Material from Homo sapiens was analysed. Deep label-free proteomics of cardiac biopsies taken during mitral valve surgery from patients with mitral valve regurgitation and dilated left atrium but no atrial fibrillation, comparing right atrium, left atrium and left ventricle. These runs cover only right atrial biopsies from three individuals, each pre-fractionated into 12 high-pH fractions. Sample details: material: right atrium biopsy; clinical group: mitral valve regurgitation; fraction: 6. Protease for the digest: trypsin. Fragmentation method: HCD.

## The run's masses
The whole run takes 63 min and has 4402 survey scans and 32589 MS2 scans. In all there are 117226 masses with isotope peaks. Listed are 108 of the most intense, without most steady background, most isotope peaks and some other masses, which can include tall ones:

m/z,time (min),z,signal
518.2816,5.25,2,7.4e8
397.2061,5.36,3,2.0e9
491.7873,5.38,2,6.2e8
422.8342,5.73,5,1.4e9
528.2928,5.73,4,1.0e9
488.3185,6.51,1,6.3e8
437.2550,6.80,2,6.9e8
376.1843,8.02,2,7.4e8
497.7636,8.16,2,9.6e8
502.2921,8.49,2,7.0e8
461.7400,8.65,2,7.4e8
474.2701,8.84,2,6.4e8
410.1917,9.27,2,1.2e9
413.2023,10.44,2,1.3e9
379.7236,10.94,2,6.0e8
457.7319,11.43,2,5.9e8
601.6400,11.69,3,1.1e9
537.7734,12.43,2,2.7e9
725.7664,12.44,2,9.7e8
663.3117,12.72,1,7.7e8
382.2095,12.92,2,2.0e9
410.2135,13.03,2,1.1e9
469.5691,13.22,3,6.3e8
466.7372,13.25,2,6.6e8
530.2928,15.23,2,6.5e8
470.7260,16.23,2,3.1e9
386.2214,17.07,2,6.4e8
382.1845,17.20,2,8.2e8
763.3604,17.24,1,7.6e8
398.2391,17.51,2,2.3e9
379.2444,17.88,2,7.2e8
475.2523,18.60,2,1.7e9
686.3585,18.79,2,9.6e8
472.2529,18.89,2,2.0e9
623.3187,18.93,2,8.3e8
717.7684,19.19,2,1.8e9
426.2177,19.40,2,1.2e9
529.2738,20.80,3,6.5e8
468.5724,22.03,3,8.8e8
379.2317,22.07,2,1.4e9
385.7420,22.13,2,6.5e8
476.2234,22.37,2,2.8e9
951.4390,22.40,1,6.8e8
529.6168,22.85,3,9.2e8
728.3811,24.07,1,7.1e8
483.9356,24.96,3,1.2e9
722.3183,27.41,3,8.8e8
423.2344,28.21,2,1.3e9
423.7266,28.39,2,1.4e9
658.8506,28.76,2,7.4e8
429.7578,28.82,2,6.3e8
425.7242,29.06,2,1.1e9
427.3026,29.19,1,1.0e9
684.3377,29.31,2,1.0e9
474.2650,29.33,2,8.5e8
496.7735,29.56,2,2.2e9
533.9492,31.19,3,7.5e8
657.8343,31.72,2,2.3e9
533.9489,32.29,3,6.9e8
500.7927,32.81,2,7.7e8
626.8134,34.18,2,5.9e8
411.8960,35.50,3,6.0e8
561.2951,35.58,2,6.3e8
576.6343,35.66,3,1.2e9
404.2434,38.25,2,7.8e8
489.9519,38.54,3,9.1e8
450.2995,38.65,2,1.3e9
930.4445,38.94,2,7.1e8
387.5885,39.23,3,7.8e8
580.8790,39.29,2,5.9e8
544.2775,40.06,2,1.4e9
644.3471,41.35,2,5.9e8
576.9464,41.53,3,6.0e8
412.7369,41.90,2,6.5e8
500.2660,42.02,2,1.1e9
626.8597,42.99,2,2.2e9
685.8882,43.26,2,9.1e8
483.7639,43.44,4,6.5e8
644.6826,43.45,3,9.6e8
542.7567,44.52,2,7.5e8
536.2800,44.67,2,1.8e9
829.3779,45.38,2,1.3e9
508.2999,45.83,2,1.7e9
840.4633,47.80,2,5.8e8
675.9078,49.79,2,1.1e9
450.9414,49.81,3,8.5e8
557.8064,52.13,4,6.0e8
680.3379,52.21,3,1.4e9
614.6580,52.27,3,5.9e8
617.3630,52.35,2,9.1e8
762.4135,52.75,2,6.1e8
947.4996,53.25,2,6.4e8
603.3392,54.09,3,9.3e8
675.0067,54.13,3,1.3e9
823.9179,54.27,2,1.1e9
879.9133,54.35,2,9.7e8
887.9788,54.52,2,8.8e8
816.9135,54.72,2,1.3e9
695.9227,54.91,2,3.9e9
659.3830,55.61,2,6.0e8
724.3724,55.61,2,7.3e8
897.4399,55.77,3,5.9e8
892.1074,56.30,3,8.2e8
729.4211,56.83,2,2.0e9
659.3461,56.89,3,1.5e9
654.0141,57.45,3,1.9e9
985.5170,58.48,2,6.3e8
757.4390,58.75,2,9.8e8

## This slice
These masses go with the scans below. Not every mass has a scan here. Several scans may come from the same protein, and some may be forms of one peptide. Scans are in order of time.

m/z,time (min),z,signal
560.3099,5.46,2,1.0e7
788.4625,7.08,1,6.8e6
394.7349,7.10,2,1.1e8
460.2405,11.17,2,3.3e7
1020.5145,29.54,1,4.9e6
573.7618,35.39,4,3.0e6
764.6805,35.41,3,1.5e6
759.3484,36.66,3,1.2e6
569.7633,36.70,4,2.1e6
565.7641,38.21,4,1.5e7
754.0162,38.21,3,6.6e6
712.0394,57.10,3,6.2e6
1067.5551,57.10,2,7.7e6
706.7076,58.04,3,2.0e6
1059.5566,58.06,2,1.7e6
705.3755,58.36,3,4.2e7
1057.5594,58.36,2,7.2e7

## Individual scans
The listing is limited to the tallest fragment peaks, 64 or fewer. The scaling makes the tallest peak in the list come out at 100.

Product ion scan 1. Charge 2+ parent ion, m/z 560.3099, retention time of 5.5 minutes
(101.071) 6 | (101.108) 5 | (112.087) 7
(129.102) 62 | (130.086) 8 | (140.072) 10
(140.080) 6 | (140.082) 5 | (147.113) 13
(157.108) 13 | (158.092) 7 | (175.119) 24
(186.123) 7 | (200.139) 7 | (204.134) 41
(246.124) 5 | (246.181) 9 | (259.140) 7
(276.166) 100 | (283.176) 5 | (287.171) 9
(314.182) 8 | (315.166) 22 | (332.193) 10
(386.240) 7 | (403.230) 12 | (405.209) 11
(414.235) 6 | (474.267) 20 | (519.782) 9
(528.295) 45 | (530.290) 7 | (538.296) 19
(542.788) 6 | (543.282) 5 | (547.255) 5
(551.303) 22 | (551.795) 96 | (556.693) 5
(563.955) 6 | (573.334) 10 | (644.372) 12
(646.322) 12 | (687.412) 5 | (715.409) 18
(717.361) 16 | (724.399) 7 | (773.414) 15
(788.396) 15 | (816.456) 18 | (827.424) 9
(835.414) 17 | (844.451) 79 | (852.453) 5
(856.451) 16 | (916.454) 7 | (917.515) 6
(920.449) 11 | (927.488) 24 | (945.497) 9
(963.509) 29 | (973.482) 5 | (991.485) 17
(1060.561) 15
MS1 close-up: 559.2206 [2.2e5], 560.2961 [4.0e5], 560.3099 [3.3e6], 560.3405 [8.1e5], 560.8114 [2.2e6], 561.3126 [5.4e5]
Best candidate: RKTLSEETR - 0.99
Matched peaks:
m/z 101.108: imm. K
m/z 112.087: imm. R-17
m/z 157.108: y1-18
m/z 158.092: y1-17
m/z 175.119: y1
m/z 259.140: y2-17
m/z 276.166: y2
m/z 405.209: y3
m/z 551.303: precursor-18(2+)
m/z 551.795: precursor-17(2+)
m/z 687.412: a6
m/z 715.409: b6
m/z 816.456: a7
m/z 827.424: b7-17
m/z 835.414: y7
m/z 844.451: b7
m/z 927.488: b8-18
m/z 945.497: b8
m/z 963.509: y8
Probable co-eluting peptide: KAM[Oxidation]EAVAAQGK, 2+, precursor 560.30. Ions: y1 147.113, b2 200.139, y2 204.134, y3 332.193, y4 403.230, y5 474.267, b5 547.255, y6 573.334, y7 644.372, b6 646.322, b7 717.361, y8 773.414, b8 788.396, b9 916.454, y9 920.449, b10 973.482, y10 991.485

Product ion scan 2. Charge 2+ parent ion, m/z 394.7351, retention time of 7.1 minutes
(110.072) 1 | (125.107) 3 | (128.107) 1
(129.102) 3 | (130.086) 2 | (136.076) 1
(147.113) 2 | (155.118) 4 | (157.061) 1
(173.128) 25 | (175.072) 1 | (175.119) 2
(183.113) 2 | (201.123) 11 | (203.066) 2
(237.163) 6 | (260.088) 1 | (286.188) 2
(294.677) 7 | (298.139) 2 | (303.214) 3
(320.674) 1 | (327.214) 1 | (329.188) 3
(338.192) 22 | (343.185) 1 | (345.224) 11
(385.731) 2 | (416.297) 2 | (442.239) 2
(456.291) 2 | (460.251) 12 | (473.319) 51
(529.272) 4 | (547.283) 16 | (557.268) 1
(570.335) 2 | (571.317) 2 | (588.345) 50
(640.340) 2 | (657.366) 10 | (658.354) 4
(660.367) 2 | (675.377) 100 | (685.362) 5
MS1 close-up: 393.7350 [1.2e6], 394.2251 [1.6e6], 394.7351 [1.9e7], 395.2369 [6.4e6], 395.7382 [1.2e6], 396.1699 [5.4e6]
Best candidate: LSDGIRK - 0.99
Matched peaks:
m/z 129.102: y1-18
m/z 130.086: y1-17
m/z 147.113: y1
m/z 173.128: a2
m/z 175.072: int. SD-28
m/z 183.113: b2-18
m/z 201.123: b2
m/z 203.066: int. SD
m/z 237.163: y4(2+)
m/z 260.088: int. SDG
m/z 286.188: y2-17
m/z 294.677: y5(2+)
m/z 298.139: b3-18
m/z 303.214: y2
m/z 327.214: int. GIR
m/z 329.188: y6-18(2+)
m/z 338.192: y6(2+)
m/z 385.731: precursor-18(2+)
m/z 416.297: y3
m/z 442.239: int. DGIR
m/z 456.291: y4-17
m/z 473.319: y4
m/z 570.335: y5-18
m/z 571.317: y5-17
m/z 588.345: y5
m/z 657.366: y6-18
m/z 658.354: y6-17
m/z 675.377: y6

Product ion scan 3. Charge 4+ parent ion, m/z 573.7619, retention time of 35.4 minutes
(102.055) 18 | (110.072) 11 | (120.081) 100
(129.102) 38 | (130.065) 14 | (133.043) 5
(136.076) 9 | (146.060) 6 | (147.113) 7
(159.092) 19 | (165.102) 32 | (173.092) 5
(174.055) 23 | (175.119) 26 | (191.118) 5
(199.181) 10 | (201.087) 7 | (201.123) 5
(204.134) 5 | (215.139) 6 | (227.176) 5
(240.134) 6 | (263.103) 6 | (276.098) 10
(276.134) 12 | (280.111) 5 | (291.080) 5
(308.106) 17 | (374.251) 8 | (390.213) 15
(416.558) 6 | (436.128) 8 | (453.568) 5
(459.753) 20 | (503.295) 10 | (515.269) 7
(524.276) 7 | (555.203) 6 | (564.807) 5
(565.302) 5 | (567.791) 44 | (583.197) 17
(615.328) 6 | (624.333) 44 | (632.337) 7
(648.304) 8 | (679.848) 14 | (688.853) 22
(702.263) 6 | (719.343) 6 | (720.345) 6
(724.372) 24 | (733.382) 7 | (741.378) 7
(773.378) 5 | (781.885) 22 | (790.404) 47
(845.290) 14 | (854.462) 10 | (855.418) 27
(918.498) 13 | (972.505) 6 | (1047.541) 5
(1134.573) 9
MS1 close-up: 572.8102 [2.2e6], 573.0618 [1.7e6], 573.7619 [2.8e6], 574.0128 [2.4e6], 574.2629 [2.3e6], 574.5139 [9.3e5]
Best candidate: FC[Carbamidomethyl]GW[Dioxidation]FDAELSEKGTEEAKR - 0.90
Matched peaks:
m/z 102.055: imm. E
m/z 120.081: imm. F
m/z 133.043: imm. C(cam)
m/z 159.092: imm. W
m/z 173.092: int. AE-28
m/z 175.119: y1
m/z 201.087: int. AE
m/z 201.123: int. LS
m/z 263.103: int. FD
m/z 276.098: int. GW[Dioxidation]
m/z 280.111: a2
m/z 308.106: b2
m/z 374.251: y3
m/z 416.558: y11(3+)
m/z 436.128: int. C[Carbamidomethyl]GW[Dioxidation]
m/z 459.753: y8(2+)
m/z 503.295: y4
m/z 515.269: y9-18(2+)
m/z 524.276: y9(2+)
m/z 555.203: a4
m/z 567.791: y10(2+)
m/z 583.197: b4
m/z 615.328: y11-18(2+)
m/z 624.333: y11(2+)
m/z 632.337: y5
m/z 679.848: y12-18(2+)
m/z 688.853: y12(2+)
m/z 724.372: y13(2+)
m/z 733.382: y6
m/z 773.378: y7-17
m/z 781.885: y14(2+)
m/z 790.404: y7
m/z 845.290: b6
m/z 855.418: y15(2+)
m/z 918.498: y8
m/z 1047.541: y9
m/z 1134.573: y10

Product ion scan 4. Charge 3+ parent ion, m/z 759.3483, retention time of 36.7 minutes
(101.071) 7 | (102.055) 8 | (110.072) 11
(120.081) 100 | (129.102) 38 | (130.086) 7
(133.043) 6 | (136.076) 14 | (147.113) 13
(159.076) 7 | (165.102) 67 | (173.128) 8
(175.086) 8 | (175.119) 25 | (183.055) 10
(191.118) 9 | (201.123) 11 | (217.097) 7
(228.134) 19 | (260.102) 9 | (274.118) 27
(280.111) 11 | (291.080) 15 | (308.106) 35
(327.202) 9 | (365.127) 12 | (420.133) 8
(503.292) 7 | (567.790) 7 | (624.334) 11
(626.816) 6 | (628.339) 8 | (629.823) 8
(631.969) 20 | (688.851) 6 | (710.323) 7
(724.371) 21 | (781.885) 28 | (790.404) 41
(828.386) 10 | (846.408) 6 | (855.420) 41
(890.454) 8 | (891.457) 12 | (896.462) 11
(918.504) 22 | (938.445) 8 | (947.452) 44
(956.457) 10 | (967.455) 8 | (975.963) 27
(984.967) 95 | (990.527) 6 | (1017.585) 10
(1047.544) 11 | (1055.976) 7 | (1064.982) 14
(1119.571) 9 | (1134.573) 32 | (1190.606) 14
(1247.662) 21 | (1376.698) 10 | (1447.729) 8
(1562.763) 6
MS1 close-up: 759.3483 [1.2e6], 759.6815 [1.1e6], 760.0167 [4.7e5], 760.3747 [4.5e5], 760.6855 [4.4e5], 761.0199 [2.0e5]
Against scan 3, the neutral mass is about 16.00 Da lighter. The peaks in common include that scan's y9, y10, y10(2+), y11(2+), y12(2+), y13(2+), y14(2+) and y15(2+).
Best candidate: FC[Carbamidomethyl]GW[Oxidation]FDAELSEKGTEEAKR - 0.90
Matched peaks:
m/z 102.055: imm. E
m/z 120.081: imm. F
m/z 133.043: imm. C(cam)
m/z 159.076: int. GT
m/z 173.128: int. LS-28
m/z 175.119: y1
m/z 201.123: int. LS
m/z 260.102: int. GW[Oxidation]
m/z 280.111: a2
m/z 308.106: b2
m/z 365.127: b3
m/z 420.133: int. C[Carbamidomethyl]GW[Oxidation]
m/z 503.292: y4
m/z 567.790: y10(2+)
m/z 624.334: y11(2+)
m/z 688.851: y12(2+)
m/z 710.323: y18(3+)
m/z 724.371: y13(2+)
m/z 781.885: y14(2+)
m/z 790.404: y7
m/z 846.408: y15-18(2+)
m/z 855.420: y15(2+)
m/z 918.504: y8
m/z 947.452: y16-18(2+)
m/z 956.457: y16(2+)
m/z 975.963: y17-18(2+)
m/z 984.967: y17(2+)
m/z 1047.544: y9
m/z 1055.976: y18-18(2+)
m/z 1064.982: y18(2+)
m/z 1134.573: y10
m/z 1247.662: y11
m/z 1376.698: y12
m/z 1447.729: y13
m/z 1562.763: y14

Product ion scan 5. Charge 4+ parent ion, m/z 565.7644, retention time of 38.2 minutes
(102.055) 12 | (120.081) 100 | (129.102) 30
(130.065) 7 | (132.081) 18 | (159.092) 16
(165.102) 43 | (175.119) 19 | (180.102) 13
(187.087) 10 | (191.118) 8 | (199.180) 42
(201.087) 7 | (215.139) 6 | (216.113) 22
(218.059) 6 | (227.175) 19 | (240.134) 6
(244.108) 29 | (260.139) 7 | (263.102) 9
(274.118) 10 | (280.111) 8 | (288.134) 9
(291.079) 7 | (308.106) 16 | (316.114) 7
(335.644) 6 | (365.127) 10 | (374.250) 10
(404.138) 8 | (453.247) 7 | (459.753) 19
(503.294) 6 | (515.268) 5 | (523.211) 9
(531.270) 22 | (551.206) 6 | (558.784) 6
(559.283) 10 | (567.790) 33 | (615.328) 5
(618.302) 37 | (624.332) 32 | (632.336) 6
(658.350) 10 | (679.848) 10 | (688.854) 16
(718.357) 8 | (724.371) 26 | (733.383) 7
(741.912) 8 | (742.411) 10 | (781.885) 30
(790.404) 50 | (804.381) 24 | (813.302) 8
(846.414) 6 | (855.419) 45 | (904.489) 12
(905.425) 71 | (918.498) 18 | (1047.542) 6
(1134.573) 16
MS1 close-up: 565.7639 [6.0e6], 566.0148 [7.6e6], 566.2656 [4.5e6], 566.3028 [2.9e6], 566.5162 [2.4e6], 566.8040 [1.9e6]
Against scan 4, this peptide measures about 15.99 Da lighter. The peaks in common include scan 4's y9, y10, y10(2+), y11(2+), y12(2+), y13(2+), y14(2+) and y15(2+).
Best candidate: FC[Carbamidomethyl]GWFDAELSEKGTEEAKR - 0.99
Matched peaks:
m/z 102.055: imm. E
m/z 120.081: imm. F
m/z 159.092: imm. W
m/z 175.119: y1
m/z 201.087: int. AE
m/z 216.113: int. GW-28
m/z 218.059: int. C[Carbamidomethyl]G
m/z 244.108: int. GW
m/z 263.102: int. FD
m/z 280.111: a2
m/z 308.106: b2
m/z 316.114: int. DAE
m/z 365.127: b3
m/z 374.250: y3
m/z 404.138: int. C[Carbamidomethyl]GW
m/z 459.753: y8(2+)
m/z 503.294: y4
m/z 515.268: y9-18(2+)
m/z 523.211: a4
m/z 551.206: b4
m/z 558.784: y10-18(2+)
m/z 567.790: y10(2+)
m/z 615.328: y11-18(2+)
m/z 624.332: y11(2+)
m/z 632.336: y5
m/z 679.848: y12-18(2+)
m/z 688.854: y12(2+)
m/z 724.371: y13(2+)
m/z 733.383: y6
m/z 781.885: y14(2+)
m/z 790.404: y7
m/z 813.302: b6
m/z 846.414: y15-18(2+)
m/z 855.419: y15(2+)
m/z 918.498: y8
m/z 1047.542: y9
m/z 1134.573: y10

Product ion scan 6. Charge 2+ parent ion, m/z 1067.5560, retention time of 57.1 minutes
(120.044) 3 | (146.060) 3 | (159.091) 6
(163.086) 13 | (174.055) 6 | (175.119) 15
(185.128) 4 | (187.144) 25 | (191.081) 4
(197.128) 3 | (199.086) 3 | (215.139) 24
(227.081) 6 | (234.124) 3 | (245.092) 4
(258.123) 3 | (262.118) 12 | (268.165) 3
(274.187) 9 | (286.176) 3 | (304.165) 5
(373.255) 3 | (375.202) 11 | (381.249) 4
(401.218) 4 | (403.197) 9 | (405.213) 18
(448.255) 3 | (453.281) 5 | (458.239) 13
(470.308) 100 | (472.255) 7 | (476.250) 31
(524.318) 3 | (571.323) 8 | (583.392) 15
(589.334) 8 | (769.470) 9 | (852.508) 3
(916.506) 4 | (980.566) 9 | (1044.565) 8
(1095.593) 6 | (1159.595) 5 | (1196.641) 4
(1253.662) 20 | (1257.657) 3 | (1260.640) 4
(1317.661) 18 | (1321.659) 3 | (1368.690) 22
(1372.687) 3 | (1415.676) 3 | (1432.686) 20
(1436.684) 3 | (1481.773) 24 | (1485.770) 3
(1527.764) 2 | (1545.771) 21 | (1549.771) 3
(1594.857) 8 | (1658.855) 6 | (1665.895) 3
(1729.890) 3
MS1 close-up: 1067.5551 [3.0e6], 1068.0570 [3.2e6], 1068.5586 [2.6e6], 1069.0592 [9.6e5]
Best candidate: TLW[Trp->Kynurenin]AILDGTDQM[Oxidation]WLPVVR - 0.90
Matched peaks:
m/z 159.091: imm. W
m/z 175.119: y1
m/z 185.128: int. AI
m/z 187.144: a2
m/z 197.128: b2-18
m/z 215.139: b2
m/z 234.124: int. W[Trp->Kynurenin]A-28
m/z 262.118: int. W[Trp->Kynurenin]A
m/z 274.187: y2
m/z 304.165: int. LW[Trp->Kynurenin]
m/z 373.255: y3
m/z 375.202: int. LW[Trp->Kynurenin]A
m/z 405.213: b3
m/z 448.255: a4
m/z 453.281: y4-17
m/z 458.239: b4-18
m/z 470.308: y4
m/z 476.250: b4
m/z 571.323: b5-18
m/z 583.392: y5
m/z 589.334: b5
m/z 769.470: y6
m/z 852.508: y7-64
m/z 916.506: y7
m/z 980.566: y8-64
m/z 1044.565: y8
m/z 1095.593: y9-64
m/z 1159.595: y9
m/z 1196.641: y10-64
m/z 1253.662: y11-64
m/z 1260.640: y10
m/z 1317.661: y11
m/z 1368.690: y12-64
m/z 1432.686: y12
m/z 1481.773: y13-64
m/z 1527.764: y13-18
m/z 1545.771: y13
m/z 1594.857: y14-64
m/z 1658.855: y14
m/z 1665.895: y15-64
m/z 1729.890: y15

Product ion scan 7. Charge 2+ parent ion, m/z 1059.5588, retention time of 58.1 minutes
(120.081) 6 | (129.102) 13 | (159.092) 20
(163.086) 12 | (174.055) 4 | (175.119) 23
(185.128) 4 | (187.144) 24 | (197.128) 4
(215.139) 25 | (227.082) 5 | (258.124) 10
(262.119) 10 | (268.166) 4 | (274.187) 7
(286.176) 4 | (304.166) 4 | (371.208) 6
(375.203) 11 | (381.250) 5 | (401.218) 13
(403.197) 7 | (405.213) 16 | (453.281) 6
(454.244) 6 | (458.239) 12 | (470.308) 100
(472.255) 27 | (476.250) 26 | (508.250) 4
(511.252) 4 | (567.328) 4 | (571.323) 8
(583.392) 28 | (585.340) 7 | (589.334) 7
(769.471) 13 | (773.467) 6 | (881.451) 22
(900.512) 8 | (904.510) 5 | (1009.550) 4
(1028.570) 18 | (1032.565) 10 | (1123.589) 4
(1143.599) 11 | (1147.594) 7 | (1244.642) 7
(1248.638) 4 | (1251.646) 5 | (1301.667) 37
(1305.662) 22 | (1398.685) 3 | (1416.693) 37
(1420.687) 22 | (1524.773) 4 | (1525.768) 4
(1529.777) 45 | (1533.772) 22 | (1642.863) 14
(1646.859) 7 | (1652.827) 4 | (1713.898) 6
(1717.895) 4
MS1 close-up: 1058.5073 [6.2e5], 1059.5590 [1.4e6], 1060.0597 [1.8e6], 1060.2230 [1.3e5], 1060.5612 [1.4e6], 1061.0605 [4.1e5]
Relative to scan 6, this peptide measures about 15.99 Da lighter. The peaks in common include scan 6's b3, b4, b5, y1, y2, y4, y5 and y6. Moved by the same mass: scan 6's y7 to 900.512, y8 to 1028.570, y9 to 1143.599, y10 to 1244.642, y11 to 1301.667.
Best candidate: TLW[Trp->Kynurenin]AILDGTDQMWLPVVR - 0.85
Matched peaks:
m/z 159.092: imm. W
m/z 175.119: y1
m/z 185.128: int. AI
m/z 187.144: a2
m/z 197.128: b2-18
m/z 215.139: b2
m/z 262.119: int. W[Trp->Kynurenin]A
m/z 274.187: y2
m/z 304.166: int. LW[Trp->Kynurenin]
m/z 375.203: int. LW[Trp->Kynurenin]A
m/z 405.213: b3
m/z 453.281: y4-17
m/z 458.239: b4-18
m/z 470.308: y4
m/z 476.250: b4
m/z 571.323: b5-18
m/z 583.392: y5
m/z 589.334: b5
m/z 769.471: y6
m/z 900.512: y7
m/z 1028.570: y8
m/z 1143.599: y9
m/z 1244.642: y10
m/z 1301.667: y11
m/z 1398.685: y12-18
m/z 1416.693: y12
m/z 1529.777: y13
m/z 1642.863: y14
m/z 1713.898: y15

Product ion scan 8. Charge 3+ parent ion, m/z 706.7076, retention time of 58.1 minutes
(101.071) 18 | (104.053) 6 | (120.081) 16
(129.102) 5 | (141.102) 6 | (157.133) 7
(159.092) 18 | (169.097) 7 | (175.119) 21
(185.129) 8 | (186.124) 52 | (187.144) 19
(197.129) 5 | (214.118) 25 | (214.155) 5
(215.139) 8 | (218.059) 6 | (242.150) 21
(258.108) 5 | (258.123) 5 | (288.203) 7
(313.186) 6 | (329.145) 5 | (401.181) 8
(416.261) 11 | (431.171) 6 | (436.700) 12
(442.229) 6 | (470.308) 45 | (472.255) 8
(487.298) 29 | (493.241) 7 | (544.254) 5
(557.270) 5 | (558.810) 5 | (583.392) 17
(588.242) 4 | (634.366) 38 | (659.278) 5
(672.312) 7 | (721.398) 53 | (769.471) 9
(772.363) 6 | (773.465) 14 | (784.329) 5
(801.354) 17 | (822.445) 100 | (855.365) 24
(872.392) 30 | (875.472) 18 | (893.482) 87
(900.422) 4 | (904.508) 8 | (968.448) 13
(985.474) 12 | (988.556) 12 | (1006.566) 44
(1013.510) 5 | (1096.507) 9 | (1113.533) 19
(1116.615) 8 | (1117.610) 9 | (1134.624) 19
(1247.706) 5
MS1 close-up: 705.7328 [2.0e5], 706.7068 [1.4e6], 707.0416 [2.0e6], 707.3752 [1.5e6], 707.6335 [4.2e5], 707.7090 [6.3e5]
Best candidate: TLWAILDGTDQMW[Trp->Kynurenin]LPVVR - 0.40
Matched peaks:
m/z 101.071: imm. Q
m/z 104.053: imm. M
m/z 159.092: imm. W
m/z 175.119: y1
m/z 187.144: a2
m/z 197.129: b2-18
m/z 215.139: b2
m/z 470.308: y4
m/z 472.255: b4
m/z 583.392: y5
m/z 773.465: y6
m/z 904.508: y7

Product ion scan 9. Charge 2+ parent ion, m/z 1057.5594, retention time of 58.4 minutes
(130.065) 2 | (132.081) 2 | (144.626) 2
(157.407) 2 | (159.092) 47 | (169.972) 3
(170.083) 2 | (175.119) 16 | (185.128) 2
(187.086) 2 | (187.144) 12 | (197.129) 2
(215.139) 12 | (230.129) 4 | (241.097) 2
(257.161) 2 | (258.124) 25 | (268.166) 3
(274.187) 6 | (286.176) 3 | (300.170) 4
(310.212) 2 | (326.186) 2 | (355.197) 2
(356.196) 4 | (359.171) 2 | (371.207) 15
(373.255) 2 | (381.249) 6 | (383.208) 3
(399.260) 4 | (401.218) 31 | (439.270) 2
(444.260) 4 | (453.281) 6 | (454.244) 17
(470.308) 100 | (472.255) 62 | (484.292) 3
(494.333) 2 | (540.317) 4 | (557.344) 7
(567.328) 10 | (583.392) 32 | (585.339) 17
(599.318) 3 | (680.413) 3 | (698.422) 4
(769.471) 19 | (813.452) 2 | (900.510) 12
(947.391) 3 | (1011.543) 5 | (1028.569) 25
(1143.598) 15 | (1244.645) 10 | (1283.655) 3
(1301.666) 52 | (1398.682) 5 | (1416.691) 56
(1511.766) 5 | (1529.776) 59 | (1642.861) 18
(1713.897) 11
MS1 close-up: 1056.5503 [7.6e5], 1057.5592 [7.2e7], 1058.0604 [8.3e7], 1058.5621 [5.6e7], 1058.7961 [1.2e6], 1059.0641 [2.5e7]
Compared with scan 7, this peptide measures about 4.00 Da lighter. Recurring here: scan 7's y8, y9, y10, y11, y12, y13, y14 and y15. Shifted by that mass: scan 7's b3 to 401.218, b4 to 472.255, b5 to 585.339.
Best candidate: TLWAILDGTDQMWLPVVR - 0.99
Matched peaks:
m/z 159.092: imm. W
m/z 175.119: y1
m/z 185.128: int. AI
m/z 187.144: a2
m/z 197.129: b2-18
m/z 215.139: b2
m/z 230.129: int. WA-28
m/z 257.161: y2-17
m/z 258.124: int. WA
m/z 274.187: y2
m/z 300.170: int. LW
m/z 310.212: int. LPV
m/z 371.207: int. LWA
m/z 373.255: y3
m/z 383.208: b3-18
m/z 401.218: b3
m/z 444.260: a4
m/z 453.281: y4-17
m/z 454.244: b4-18
m/z 470.308: y4
m/z 472.255: b4
m/z 484.292: int. LWAI
m/z 557.344: a5
m/z 567.328: b5-18
m/z 583.392: y5
m/z 585.339: b5
m/z 680.413: b6-18
m/z 698.422: b6
m/z 769.471: y6
m/z 813.452: b7
m/z 900.510: y7
m/z 1011.543: y8-17
m/z 1028.569: y8
m/z 1143.598: y9
m/z 1244.645: y10
m/z 1283.655: y11-18
m/z 1301.666: y11
m/z 1398.682: y12-18
m/z 1416.691: y12
m/z 1511.766: y13-18
m/z 1529.776: y13
m/z 1642.861: y14
m/z 1713.897: y15

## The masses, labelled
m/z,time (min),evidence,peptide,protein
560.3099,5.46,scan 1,RKTLSEETR,ATAD3A (or a close relative)
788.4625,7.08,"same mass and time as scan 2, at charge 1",LSDGIRK,TALDO1
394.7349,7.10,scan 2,LSDGIRK,TALDO1
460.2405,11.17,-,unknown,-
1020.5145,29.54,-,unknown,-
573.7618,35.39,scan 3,FC[Carbamidomethyl]GW[Dioxidation]FDAELSEKGTEEAKR,PGAM2
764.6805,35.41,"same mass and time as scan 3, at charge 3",FC[Carbamidomethyl]GW[Dioxidation]FDAELSEKGTEEAKR,PGAM2
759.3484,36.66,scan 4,FC[Carbamidomethyl]GW[Oxidation]FDAELSEKGTEEAKR,PGAM2
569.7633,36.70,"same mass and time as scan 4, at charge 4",FC[Carbamidomethyl]GW[Oxidation]FDAELSEKGTEEAKR,PGAM2
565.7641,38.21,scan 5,FC[Carbamidomethyl]GWFDAELSEKGTEEAKR,PGAM2
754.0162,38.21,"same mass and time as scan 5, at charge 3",FC[Carbamidomethyl]GWFDAELSEKGTEEAKR,PGAM2
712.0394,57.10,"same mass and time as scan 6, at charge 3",TLW[Trp->Kynurenin]AILDGTDQM[Oxidation]WLPVVR,PGAM2
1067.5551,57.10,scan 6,TLW[Trp->Kynurenin]AILDGTDQM[Oxidation]WLPVVR,PGAM2
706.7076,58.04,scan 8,TLWAILDGTDQMW[Trp->Kynurenin]LPVVR (only a guess),"PGAM2, if the peptide is right"
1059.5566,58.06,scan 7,TLW[Trp->Kynurenin]AILDGTDQMWLPVVR,PGAM2
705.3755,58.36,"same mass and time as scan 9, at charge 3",TLWAILDGTDQMWLPVVR,PGAM2
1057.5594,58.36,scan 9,TLWAILDGTDQMWLPVVR,PGAM2

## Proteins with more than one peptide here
- Scans 3, 4, 5, 6, 7 and 9: 2 peptides of Phosphoglycerate mutase 2 (PGAM2, P15259). These scans cover residues 22-40 and 66-83 of its 253 residues. Scan 8 may belong here too.